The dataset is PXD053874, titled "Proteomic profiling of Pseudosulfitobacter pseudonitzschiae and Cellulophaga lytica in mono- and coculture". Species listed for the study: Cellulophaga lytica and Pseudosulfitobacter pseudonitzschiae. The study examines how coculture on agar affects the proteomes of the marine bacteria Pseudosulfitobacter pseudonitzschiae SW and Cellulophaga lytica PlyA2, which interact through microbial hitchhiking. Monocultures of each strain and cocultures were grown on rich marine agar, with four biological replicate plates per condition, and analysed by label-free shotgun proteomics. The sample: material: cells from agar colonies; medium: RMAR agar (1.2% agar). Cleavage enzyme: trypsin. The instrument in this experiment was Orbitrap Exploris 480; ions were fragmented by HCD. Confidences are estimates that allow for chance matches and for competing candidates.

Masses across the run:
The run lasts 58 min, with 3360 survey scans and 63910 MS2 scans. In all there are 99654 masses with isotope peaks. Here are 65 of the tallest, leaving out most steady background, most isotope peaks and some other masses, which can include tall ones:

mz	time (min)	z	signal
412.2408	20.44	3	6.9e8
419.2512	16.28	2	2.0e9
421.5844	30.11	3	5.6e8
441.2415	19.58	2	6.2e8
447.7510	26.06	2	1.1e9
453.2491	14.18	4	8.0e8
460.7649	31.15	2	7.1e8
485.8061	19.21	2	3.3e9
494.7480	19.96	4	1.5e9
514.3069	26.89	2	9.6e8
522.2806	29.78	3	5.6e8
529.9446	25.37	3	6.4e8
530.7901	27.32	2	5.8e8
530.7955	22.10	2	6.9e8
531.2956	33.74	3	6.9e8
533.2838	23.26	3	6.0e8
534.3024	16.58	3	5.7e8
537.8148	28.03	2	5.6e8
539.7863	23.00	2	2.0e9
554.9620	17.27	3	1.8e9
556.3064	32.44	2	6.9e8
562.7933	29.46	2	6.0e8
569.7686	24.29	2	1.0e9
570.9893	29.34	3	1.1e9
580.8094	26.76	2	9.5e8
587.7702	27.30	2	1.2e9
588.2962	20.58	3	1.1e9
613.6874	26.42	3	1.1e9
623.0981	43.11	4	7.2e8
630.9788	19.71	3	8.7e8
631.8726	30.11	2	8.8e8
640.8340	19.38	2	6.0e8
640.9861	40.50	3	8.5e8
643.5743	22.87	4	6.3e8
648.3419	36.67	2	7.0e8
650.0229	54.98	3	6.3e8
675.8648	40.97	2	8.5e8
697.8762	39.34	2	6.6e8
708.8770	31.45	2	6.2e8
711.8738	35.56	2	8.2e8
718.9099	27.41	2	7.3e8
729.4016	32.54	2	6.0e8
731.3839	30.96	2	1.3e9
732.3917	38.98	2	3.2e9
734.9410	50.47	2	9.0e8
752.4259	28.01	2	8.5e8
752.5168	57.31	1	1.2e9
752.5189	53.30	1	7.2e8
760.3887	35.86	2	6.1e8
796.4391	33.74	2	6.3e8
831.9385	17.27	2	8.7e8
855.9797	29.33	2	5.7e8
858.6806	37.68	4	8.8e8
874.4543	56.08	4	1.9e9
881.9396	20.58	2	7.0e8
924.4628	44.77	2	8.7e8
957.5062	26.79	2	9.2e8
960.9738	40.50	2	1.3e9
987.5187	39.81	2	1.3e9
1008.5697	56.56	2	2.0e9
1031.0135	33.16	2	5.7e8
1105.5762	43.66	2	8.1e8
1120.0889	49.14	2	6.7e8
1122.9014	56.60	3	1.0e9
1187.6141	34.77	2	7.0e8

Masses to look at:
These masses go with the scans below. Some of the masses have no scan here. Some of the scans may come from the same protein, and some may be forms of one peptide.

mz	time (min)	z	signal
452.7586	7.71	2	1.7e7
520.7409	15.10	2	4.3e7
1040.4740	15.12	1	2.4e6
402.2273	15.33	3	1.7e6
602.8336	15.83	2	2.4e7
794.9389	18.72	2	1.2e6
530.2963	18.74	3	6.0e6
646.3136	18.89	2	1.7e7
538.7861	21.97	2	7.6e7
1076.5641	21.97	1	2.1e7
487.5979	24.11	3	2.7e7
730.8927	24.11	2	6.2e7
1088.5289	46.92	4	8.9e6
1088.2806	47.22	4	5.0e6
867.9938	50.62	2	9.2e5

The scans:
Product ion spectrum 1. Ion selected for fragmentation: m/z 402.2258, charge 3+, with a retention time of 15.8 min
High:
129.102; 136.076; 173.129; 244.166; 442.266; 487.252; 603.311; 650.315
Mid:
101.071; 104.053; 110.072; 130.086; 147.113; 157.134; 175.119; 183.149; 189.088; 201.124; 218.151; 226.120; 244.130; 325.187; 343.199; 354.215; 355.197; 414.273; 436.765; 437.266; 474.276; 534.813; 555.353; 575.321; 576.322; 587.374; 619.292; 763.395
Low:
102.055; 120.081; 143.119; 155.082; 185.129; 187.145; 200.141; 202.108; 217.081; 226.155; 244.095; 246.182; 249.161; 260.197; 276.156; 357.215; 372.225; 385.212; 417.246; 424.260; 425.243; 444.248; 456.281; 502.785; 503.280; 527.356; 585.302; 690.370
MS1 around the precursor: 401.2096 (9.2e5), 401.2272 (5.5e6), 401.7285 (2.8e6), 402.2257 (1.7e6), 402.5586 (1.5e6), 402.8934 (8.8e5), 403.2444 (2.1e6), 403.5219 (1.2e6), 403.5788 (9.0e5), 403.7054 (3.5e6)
What each peak is:
101.071 → imm Q
129.102 → y1-H2O
130.086 → y1-NH3
136.076 → imm Y
147.113 → y1
226.120 → b2-H2O
226.155 → y2-H2O
244.095 → internal-DQ
244.130 → b2
244.166 → y2
325.187 → b3-H2O
343.199 → b3
354.215 → y3-H2O
355.197 → y3-NH3
372.225 → y3
414.273 → a4
424.260 → b4-H2O
425.243 → b4-NH3
442.266 → b4
487.252 → y4
527.356 → a5
555.353 → b5
650.315 → y5
763.395 → y6
Proposed sequence: KDVVLYDQPK
Certainty: 99%

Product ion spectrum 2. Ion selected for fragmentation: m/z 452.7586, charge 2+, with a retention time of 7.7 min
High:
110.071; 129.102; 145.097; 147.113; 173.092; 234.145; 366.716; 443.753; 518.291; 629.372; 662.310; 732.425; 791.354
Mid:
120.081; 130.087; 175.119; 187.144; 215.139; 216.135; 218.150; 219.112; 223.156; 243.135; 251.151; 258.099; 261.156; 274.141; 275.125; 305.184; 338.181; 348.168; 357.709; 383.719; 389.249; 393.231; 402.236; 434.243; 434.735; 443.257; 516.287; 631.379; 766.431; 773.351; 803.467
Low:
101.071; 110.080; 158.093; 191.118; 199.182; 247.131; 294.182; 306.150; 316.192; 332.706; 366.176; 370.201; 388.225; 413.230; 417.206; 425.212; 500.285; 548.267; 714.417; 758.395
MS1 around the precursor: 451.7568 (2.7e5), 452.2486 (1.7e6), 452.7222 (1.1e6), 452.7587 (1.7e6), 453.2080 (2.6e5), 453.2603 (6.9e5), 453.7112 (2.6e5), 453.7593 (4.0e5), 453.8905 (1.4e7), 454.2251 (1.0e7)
What each peak is:
129.102 → y1-H2O
130.087 → y1-NH3
145.097 → a2
147.113 → y1
173.092 → b2
261.156 → y3
274.141 → b3
316.192 → y6++
357.709 → y7-H2O++
366.716 → y7++
389.249 → y4
393.231 → y8-H2O++
402.236 → y8++
443.753 → precursor-H2O++
500.285 → y5-H2O
518.291 → y5
631.379 → y6
714.417 → y7-H2O
732.425 → y7
758.395 → b8
803.467 → y8
Proposed sequence: TATIEKGGK
Certainty: 99%

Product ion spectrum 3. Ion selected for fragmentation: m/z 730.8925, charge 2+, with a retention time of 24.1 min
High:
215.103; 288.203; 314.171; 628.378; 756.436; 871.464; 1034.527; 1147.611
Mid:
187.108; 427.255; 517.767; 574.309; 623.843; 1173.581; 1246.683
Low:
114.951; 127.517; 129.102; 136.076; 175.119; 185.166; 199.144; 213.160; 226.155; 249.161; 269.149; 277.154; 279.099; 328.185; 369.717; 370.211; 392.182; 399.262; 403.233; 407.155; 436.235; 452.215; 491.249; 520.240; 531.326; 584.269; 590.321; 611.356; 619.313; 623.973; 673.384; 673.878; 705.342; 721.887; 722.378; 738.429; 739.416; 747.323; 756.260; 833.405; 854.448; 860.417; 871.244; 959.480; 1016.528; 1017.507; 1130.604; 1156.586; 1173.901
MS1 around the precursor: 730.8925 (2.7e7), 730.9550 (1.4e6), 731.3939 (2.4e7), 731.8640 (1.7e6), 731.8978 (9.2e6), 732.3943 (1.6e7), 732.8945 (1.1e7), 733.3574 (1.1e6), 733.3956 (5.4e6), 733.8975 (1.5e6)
What each peak is:
136.076 → imm Y
175.119 → y1
185.166 → internal-VL-CO
187.108 → a2
199.144 → internal-VV
213.160 → internal-VL
215.103 → b2
226.155 → internal-PK
249.161 → internal-LY-CO
277.154 → internal-LY
279.099 → internal-YD
288.203 → y2
314.171 → b3
369.717 → y6-H2O++
370.211 → y6-NH3++
392.182 → internal-LYD
399.262 → a4
403.233 → y3
407.155 → internal-YDQ
427.255 → b4
436.235 → y7++
491.249 → internal-VLYD
517.767 → y8++
520.240 → internal-LYDQ
531.326 → y4
574.309 → y9++
590.321 → b5
611.356 → y5-NH3
623.843 → y10++
628.378 → y5
673.384 → y11++
705.342 → b6
721.887 → precursor-H2O++
722.378 → precursor-NH3++
738.429 → y6-H2O
739.416 → y6-NH3
756.436 → y6
833.405 → b7
871.464 → y7
1017.507 → y8-NH3
1034.527 → y8
1147.611 → y9
1173.581 → b10
1246.683 → y10
Proposed sequence: DVVLYDQPKDLR
Certainty: 99%

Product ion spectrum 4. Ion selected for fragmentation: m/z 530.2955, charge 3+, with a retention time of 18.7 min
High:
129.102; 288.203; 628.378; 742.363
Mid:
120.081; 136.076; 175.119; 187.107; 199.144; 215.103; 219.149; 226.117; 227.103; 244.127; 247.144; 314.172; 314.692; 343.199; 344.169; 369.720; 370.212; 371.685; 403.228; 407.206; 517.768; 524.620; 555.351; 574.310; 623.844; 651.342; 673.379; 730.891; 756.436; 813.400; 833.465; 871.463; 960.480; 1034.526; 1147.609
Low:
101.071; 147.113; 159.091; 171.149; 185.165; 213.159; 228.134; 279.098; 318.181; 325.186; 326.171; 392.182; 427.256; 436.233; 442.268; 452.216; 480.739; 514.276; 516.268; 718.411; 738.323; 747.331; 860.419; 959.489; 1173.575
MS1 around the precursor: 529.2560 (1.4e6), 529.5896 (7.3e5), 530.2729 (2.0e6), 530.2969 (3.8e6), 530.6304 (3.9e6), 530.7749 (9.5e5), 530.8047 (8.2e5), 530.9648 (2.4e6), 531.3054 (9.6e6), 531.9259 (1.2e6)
Relative to scan 3, the neutral mass is about 128.09 Da heavier. Recurring here: that scan's y7, y7++, y8, y8++, y9, y9++, y10++ and y11++. Shifted by that mass: scan 3's b2 to 343.199 (b3 here), b3 to 442.268 (b4 here), b4 to 555.351 (b5 here), b5 to 718.411 (b6 here).
What each peak is:
101.071 → imm Q
136.076 → imm Y
171.149 → internal-VV-CO
175.119 → y1
185.165 → internal-VL-CO
187.107 → internal-DV-CO
199.144 → internal-VV
213.159 → internal-VL
215.103 → internal-DV
226.117 → b2-H2O
227.103 → b2-NH3
244.127 → b2
279.098 → internal-YD
288.203 → y2
314.172 → internal-DVV
314.692 → y5++
325.186 → b3-H2O
326.171 → b3-NH3
343.199 → b3
369.720 → y6-H2O++
370.212 → y6-NH3++
392.182 → internal-LYD
403.228 → y3
427.256 → internal-DVVL
436.233 → y7++
442.268 → b4
517.768 → y8++
524.620 → precursor-NH3+++
555.351 → b5
574.310 → y9++
623.844 → y10++
628.378 → y5
651.342 → b11++
673.379 → y11++
718.411 → b6
730.891 → y12++
756.436 → y6
871.463 → y7
1034.526 → y8
1147.609 → y9
Proposed sequence: KDVVLYDQPKDLR
Certainty: 99%
Likely co-fragmented peptide: VFAPEHGFR, charge 2, m/z 530.27; its peaks: b2 247.144, b3 318.181, y4 516.268, y6 742.363, y7 813.400

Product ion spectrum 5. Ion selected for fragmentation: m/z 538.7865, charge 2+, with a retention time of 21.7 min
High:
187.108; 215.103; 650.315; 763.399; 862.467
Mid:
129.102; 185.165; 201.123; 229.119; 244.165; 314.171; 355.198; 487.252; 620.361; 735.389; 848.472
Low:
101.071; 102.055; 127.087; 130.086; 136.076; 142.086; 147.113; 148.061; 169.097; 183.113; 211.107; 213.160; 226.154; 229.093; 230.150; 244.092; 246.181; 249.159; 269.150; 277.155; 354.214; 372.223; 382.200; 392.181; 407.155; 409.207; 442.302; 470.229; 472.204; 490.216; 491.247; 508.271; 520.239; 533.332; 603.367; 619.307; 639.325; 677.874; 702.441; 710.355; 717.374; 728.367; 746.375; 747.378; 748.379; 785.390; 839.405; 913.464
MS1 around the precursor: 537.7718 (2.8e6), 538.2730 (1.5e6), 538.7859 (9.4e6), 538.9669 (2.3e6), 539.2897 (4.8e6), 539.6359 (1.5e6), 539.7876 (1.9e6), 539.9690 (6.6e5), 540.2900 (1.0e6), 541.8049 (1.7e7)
Relative to scan 1, this peptide measures about 128.10 Da lighter. Recurring here: that scan's y1, y2, y3, y4, y5 and y6. Moved by the same mass: scan 1's b3 to 215.103 (b2 here), b4 to 314.171 (b3 here).
What each peak is:
101.071 → imm Q
129.102 → y1-H2O
130.086 → y1-NH3
136.076 → imm Y
147.113 → y1
185.165 → internal-VL-CO
187.108 → a2
213.160 → internal-VL
215.103 → b2
226.154 → y2-H2O
244.092 → internal-DQ
244.165 → y2
249.159 → internal-LY-CO
277.155 → internal-LY
314.171 → b3
354.214 → y3-H2O
355.198 → y3-NH3
372.223 → y3
382.200 → y6++
392.181 → internal-LYD
407.155 → internal-YDQ
470.229 → y4-NH3
487.252 → y4
491.247 → internal-VLYD
520.239 → internal-LYDQ
650.315 → y5
746.375 → y6-NH3
763.399 → y6
862.467 → y7
Proposed sequence: DVVLYDQPK
Certainty: 99%

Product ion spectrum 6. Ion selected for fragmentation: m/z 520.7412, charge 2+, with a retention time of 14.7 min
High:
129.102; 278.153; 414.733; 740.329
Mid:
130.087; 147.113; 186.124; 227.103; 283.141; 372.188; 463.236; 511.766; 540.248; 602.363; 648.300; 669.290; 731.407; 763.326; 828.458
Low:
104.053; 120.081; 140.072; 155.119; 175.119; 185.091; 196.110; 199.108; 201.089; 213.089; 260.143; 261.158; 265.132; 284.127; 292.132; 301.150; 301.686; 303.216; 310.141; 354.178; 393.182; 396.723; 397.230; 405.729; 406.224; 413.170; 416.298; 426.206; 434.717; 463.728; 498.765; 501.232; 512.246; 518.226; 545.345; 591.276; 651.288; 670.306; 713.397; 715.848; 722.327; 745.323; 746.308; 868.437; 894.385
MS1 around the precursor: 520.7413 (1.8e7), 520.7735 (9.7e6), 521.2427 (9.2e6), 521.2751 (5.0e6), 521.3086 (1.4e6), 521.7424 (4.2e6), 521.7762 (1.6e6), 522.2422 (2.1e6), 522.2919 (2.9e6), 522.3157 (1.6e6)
What each peak is:
104.053 → imm M
120.081 → imm F
129.102 → y1-H2O
130.087 → y1-NH3
147.113 → y1
186.124 → internal-GK
201.089 → internal-AE
260.143 → y2-H2O
278.153 → y2
283.141 → b3-H2O
284.127 → b3-NH3
301.150 → b3
354.178 → b4-H2O
372.188 → b4
393.182 → y3
426.206 → y7-NH3++
434.717 → y7++
501.232 → b5
540.248 → y4
648.300 → b6
651.288 → y5-H2O
669.290 → y5
722.327 → y6-H2O
740.329 → y6
745.323 → b7-H2O
746.308 → b7-NH3
763.326 → b7
868.437 → y7
Proposed sequence: DGKAEFDMK
Certainty: 99%

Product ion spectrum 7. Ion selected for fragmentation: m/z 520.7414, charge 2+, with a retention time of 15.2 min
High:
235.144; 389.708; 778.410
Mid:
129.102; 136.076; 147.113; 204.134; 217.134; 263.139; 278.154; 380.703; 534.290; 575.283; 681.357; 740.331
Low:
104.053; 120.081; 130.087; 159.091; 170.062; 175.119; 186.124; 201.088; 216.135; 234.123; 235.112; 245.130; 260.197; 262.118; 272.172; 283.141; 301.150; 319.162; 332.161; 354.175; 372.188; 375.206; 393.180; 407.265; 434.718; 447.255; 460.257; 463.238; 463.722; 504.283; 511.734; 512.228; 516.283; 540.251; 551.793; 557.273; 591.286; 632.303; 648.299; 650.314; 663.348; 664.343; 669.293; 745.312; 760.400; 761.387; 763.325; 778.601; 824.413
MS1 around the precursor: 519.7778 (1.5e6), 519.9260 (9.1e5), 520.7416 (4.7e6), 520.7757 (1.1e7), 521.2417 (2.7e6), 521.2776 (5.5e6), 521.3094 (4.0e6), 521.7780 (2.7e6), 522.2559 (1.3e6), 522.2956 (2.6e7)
Same precursor as scan 6. Recurring here: scan 6's b7, y1, y2, y3, y4, y5, y6 and y7++.
What each peak is:
104.053 → imm M
120.081 → imm F
129.102 → y1-H2O
130.087 → y1-NH3
147.113 → y1
262.118 → y4-NH3++
278.154 → y2
283.141 → b3-H2O
301.150 → b3
354.175 → b4-H2O
372.188 → b4
393.180 → y3
434.718 → y7++
511.734 → precursor-H2O++
512.228 → precursor-NH3++
540.251 → y4
648.299 → b6
669.293 → y5
740.331 → y6
745.312 → b7-H2O
763.325 → b7
Proposed sequence: DGKAEFDMK
Certainty: 99%
Likely co-fragmented peptide: YVPFSKDGK, charge 2, m/z 520.78; its peaks: y2 204.134, b2 263.139, y3 319.162, y4 447.255, y5 534.290, y6 681.357, y7 778.410

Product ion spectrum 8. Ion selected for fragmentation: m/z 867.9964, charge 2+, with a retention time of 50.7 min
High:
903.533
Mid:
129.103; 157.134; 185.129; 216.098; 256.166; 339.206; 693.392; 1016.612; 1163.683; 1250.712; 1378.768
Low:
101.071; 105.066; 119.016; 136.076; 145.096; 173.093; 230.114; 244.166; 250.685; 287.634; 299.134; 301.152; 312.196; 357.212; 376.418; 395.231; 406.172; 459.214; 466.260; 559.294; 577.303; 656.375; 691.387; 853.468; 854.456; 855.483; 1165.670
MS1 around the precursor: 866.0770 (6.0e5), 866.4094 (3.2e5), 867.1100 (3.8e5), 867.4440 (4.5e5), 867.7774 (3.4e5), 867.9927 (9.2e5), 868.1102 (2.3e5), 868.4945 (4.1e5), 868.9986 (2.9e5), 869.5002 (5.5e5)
What each peak is: -
Proposed sequence: not identified

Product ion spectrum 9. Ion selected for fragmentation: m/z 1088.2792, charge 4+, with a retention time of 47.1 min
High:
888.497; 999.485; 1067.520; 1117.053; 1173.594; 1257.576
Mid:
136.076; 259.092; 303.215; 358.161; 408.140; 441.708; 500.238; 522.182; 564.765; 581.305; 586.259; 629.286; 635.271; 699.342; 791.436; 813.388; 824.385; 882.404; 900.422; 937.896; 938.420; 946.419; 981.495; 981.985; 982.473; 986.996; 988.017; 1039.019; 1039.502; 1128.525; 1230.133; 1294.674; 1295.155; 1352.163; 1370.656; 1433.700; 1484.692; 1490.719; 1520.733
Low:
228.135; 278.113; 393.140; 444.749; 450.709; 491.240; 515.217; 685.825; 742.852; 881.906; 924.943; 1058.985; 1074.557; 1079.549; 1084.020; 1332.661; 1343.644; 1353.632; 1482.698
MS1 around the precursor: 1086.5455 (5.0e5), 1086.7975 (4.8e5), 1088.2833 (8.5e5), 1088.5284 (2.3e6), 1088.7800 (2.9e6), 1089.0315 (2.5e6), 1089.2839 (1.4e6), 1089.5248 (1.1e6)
What each peak is:
136.076 → imm Y
228.135 → internal-LN
259.092 → internal-EE
278.113 → internal-NY
303.215 → y2
358.161 → internal-VEE
393.140 → internal-NYD
408.140 → internal-YDE
441.708 → b8-H2O++
444.749 → y7++
450.709 → b8++
491.240 → b9-H2O++
500.238 → b9++
515.217 → b4
522.182 → internal-NYDE
564.765 → b10++
581.305 → y4
586.259 → b5
629.286 → b11++
685.825 → b12++
699.342 → b6
742.852 → b13++
791.436 → y6
813.388 → b7
824.385 → b14++
881.906 → b15++
882.404 → b8-H2O
888.497 → y7
900.422 → b8
924.943 → y16++
937.896 → b16-NH3++
946.419 → b16++
981.495 → y17++
982.473 → b9-NH3
999.485 → b9
1039.019 → y18++
1058.985 → y19-NH3++
1067.520 → y19++
1074.557 → y8
1084.020 → precursor-NH3++++
1117.053 → y20++
1128.525 → b10
1173.594 → y21++
1230.133 → y22++
1257.576 → b11
1294.674 → y23++
1332.661 → y11
1343.644 → y24-NH3++
1352.163 → y24++
1353.632 → b12-NH3
1370.656 → b12
1433.700 → y12
1484.692 → b13
1490.719 → y26++
1520.733 → y13
Proposed sequence: DRENALNSVEEINYDEIIVGDLNDVSTSGNWPPIYDRK
Certainty: 99%

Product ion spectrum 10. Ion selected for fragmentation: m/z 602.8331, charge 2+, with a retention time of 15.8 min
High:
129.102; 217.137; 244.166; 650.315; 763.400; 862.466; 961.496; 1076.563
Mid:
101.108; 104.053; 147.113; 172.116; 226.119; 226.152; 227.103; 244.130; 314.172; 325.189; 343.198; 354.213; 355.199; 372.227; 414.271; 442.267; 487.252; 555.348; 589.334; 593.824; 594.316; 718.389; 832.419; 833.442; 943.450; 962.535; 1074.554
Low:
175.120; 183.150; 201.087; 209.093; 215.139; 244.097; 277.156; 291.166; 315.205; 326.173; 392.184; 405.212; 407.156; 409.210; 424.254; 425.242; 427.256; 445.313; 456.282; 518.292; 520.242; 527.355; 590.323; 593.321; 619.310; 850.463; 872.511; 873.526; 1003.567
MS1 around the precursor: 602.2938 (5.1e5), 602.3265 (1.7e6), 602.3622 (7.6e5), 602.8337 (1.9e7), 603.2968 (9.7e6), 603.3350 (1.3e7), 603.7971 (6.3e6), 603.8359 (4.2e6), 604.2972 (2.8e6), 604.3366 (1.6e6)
The same neutral mass as scan 1, in a different charge state and at about the same time. The peaks in common include scan 1's b4, b5, y1, y2, y3, y4, y5 and y6.
What each peak is:
101.108 → a1
129.102 → y1-H2O
147.113 → y1
226.119 → b2-H2O
227.103 → b2-NH3
244.130 → b2
244.166 → y2
277.156 → internal-LY
314.172 → internal-DVV
315.205 → a3
325.189 → b3-H2O
326.173 → b3-NH3
343.198 → b3
354.213 → y3-H2O
355.199 → y3-NH3
372.227 → y3
392.184 → internal-LYD
407.156 → internal-YDQ
414.271 → a4
424.254 → b4-H2O
425.242 → b4-NH3
427.256 → internal-DVVL
442.267 → b4
487.252 → y4
520.242 → internal-LYDQ
527.355 → a5
555.348 → b5
593.824 → precursor-H2O++
594.316 → precursor-NH3++
650.315 → y5
763.400 → y6
833.442 → b7
862.466 → y7
961.496 → b8
1076.563 → y9
Proposed sequence: KDVVLYDQPK
Certainty: 99%
Likely co-fragmented peptide: MIENEALNGSK, charge 2, m/z 603.30; its peaks: y3 291.166, y4 405.212, y5 518.292, y6 589.334, y8 832.419

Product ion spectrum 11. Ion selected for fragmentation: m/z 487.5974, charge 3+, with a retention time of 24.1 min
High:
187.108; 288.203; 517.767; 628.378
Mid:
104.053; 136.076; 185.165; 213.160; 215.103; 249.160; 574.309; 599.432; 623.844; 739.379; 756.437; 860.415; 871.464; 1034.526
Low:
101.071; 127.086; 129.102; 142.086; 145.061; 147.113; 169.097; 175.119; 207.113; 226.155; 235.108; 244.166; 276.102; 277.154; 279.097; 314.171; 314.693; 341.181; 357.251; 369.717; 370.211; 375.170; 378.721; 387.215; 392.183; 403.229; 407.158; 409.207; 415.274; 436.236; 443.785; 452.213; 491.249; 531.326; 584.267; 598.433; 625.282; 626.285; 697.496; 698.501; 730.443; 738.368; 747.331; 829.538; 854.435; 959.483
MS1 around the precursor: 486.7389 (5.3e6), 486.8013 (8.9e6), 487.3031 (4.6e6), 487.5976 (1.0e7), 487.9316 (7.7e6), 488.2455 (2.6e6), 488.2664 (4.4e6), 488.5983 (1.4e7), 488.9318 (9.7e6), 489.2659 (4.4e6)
Same neutral mass as scan 3, at another charge and at about the same time. Shared peaks include that scan's y5, y6, y7, y7++, y8, y8++, y9++ and y10++.
What each peak is:
101.071 → imm Q
136.076 → imm Y
175.119 → y1
185.165 → internal-VL-CO
187.108 → a2
213.160 → internal-VL
215.103 → b2
226.155 → internal-PK
249.160 → internal-LY-CO
277.154 → internal-LY
279.097 → internal-YD
288.203 → y2
314.171 → b3
314.693 → y5++
341.181 → internal-PKD
369.717 → y6-H2O++
370.211 → y6-NH3++
378.721 → y6++
392.183 → internal-LYD
403.229 → y3
407.158 → internal-YDQ
436.236 → y7++
491.249 → internal-VLYD
517.767 → y8++
531.326 → y4
574.309 → y9++
623.844 → y10++
628.378 → y5
756.437 → y6
854.435 → y7-NH3
871.464 → y7
1034.526 → y8
Proposed sequence: DVVLYDQPKDLR
Certainty: 99%
Likely co-fragmented peptide: SGMVLKLPK, charge 2, m/z 486.80; its peaks: b2 145.061, y1 147.113, y2 244.166, b3 276.102, y3 357.251, b4 375.170, y5 598.433, y6 697.496

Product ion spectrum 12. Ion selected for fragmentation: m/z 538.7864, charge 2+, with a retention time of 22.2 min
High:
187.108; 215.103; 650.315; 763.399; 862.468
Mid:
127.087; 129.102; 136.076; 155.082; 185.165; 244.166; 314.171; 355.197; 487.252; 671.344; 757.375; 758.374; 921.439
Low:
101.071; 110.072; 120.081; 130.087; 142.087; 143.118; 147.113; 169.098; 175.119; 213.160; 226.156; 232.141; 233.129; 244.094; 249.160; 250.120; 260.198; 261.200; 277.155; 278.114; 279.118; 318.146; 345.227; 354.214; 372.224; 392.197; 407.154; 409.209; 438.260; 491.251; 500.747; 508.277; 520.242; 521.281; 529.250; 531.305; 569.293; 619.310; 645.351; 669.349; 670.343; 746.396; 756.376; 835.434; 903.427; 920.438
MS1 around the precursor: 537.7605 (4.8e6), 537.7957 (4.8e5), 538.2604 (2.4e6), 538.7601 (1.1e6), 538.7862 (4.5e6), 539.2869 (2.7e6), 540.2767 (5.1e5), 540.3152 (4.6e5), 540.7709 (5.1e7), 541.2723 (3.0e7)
The same precursor as scan 5. The peaks in common include scan 5's b3, y1, y2, y3, y4, y5, y6 and y7.
What each peak is:
101.071 → imm Q
129.102 → y1-H2O
130.087 → y1-NH3
136.076 → imm Y
147.113 → y1
185.165 → internal-VL-CO
187.108 → a2
213.160 → internal-VL
215.103 → b2
226.156 → y2-H2O
244.094 → internal-DQ
244.166 → y2
249.160 → internal-LY-CO
277.155 → internal-LY
314.171 → b3
354.214 → y3-H2O
355.197 → y3-NH3
372.224 → y3
407.154 → internal-YDQ
487.252 → y4
491.251 → internal-VLYD
520.242 → internal-LYDQ
650.315 → y5
763.399 → y6
862.468 → y7
Proposed sequence: DVVLYDQPK
Certainty: 99%

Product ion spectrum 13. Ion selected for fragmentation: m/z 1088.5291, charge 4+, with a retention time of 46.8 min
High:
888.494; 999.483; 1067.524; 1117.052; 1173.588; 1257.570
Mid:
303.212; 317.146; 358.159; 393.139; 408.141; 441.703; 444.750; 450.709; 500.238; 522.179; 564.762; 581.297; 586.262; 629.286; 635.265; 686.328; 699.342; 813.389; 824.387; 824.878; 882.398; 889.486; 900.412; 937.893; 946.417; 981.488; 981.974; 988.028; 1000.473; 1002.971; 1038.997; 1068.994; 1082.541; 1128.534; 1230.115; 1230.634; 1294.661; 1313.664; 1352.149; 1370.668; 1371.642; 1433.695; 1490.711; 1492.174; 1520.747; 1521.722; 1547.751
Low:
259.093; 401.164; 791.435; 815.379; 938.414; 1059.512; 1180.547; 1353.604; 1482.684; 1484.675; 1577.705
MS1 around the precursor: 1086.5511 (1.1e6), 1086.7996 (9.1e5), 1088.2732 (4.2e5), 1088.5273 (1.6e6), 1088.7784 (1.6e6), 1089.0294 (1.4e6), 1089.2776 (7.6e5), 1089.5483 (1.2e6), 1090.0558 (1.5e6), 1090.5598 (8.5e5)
What each peak is:
259.093 → internal-EE
303.212 → y2
358.159 → internal-VEE
393.139 → internal-NYD
408.141 → internal-YDE
441.703 → b8-H2O++
444.750 → y7++
450.709 → b8++
500.238 → b9++
522.179 → internal-NYDE
564.762 → b10++
581.297 → y4
586.262 → b5
629.286 → b11++
699.342 → b6
791.435 → y6
813.389 → b7
815.379 → b14-H2O++
824.387 → b14++
882.398 → b8-H2O
888.494 → y7
900.412 → b8
937.893 → b16-NH3++
946.417 → b16++
981.488 → y17++
999.483 → b9
1002.971 → b17++
1038.997 → y18++
1059.512 → b18++
1067.524 → y19++
1117.052 → y20++
1128.534 → b10
1173.588 → y21++
1230.115 → y22++
1257.570 → b11
1294.661 → y23++
1352.149 → y24++
1353.604 → b12-NH3
1370.668 → b12
1433.695 → y12
1484.675 → b13
1490.711 → y26++
1520.747 → y13
Proposed sequence: DRENALNSVEEINYDEIIVGDLNDVSTSGNWPPIYDRK selected as M+1
Certainty: 99%

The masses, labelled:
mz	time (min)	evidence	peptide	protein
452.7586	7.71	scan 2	TATIEKGGK	Uncharacterized protein (F0RIP8)
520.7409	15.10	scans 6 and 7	DGKAEFDMK	Uncharacterized protein (F0RIP8)
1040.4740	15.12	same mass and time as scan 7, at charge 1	DGKAEFDMK	Uncharacterized protein (F0RIP8)
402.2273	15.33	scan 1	KDVVLYDQPK	Uncharacterized protein (F0RIP8)
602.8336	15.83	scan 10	KDVVLYDQPK	Uncharacterized protein (F0RIP8)
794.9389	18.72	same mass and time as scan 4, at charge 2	KDVVLYDQPKDLR	Uncharacterized protein (F0RIP8)
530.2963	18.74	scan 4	KDVVLYDQPKDLR	Uncharacterized protein (F0RIP8)
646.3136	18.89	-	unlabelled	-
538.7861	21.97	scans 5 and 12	DVVLYDQPK	Uncharacterized protein (F0RIP8)
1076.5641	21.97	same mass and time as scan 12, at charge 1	DVVLYDQPK	Uncharacterized protein (F0RIP8)
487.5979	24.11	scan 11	DVVLYDQPKDLR	Uncharacterized protein (F0RIP8)
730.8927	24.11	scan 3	DVVLYDQPKDLR	Uncharacterized protein (F0RIP8)
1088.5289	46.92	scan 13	DRENALNSVEEINYDEIIVGDLNDVSTSGNWPPIYDRK selected as M+1	Uncharacterized protein (F0RIP8)
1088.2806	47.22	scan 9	DRENALNSVEEINYDEIIVGDLNDVSTSGNWPPIYDRK	Uncharacterized protein (F0RIP8)
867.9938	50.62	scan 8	unlabelled	-

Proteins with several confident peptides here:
- Scans 1, 2, 3, 4, 5, 6, 7, 9, 10, 11, 12 and 13: 7 peptides of Uncharacterized protein (Celly_2575, F0RIP8). These scans cover residues 136-153 and 164-214 of its 217 residues.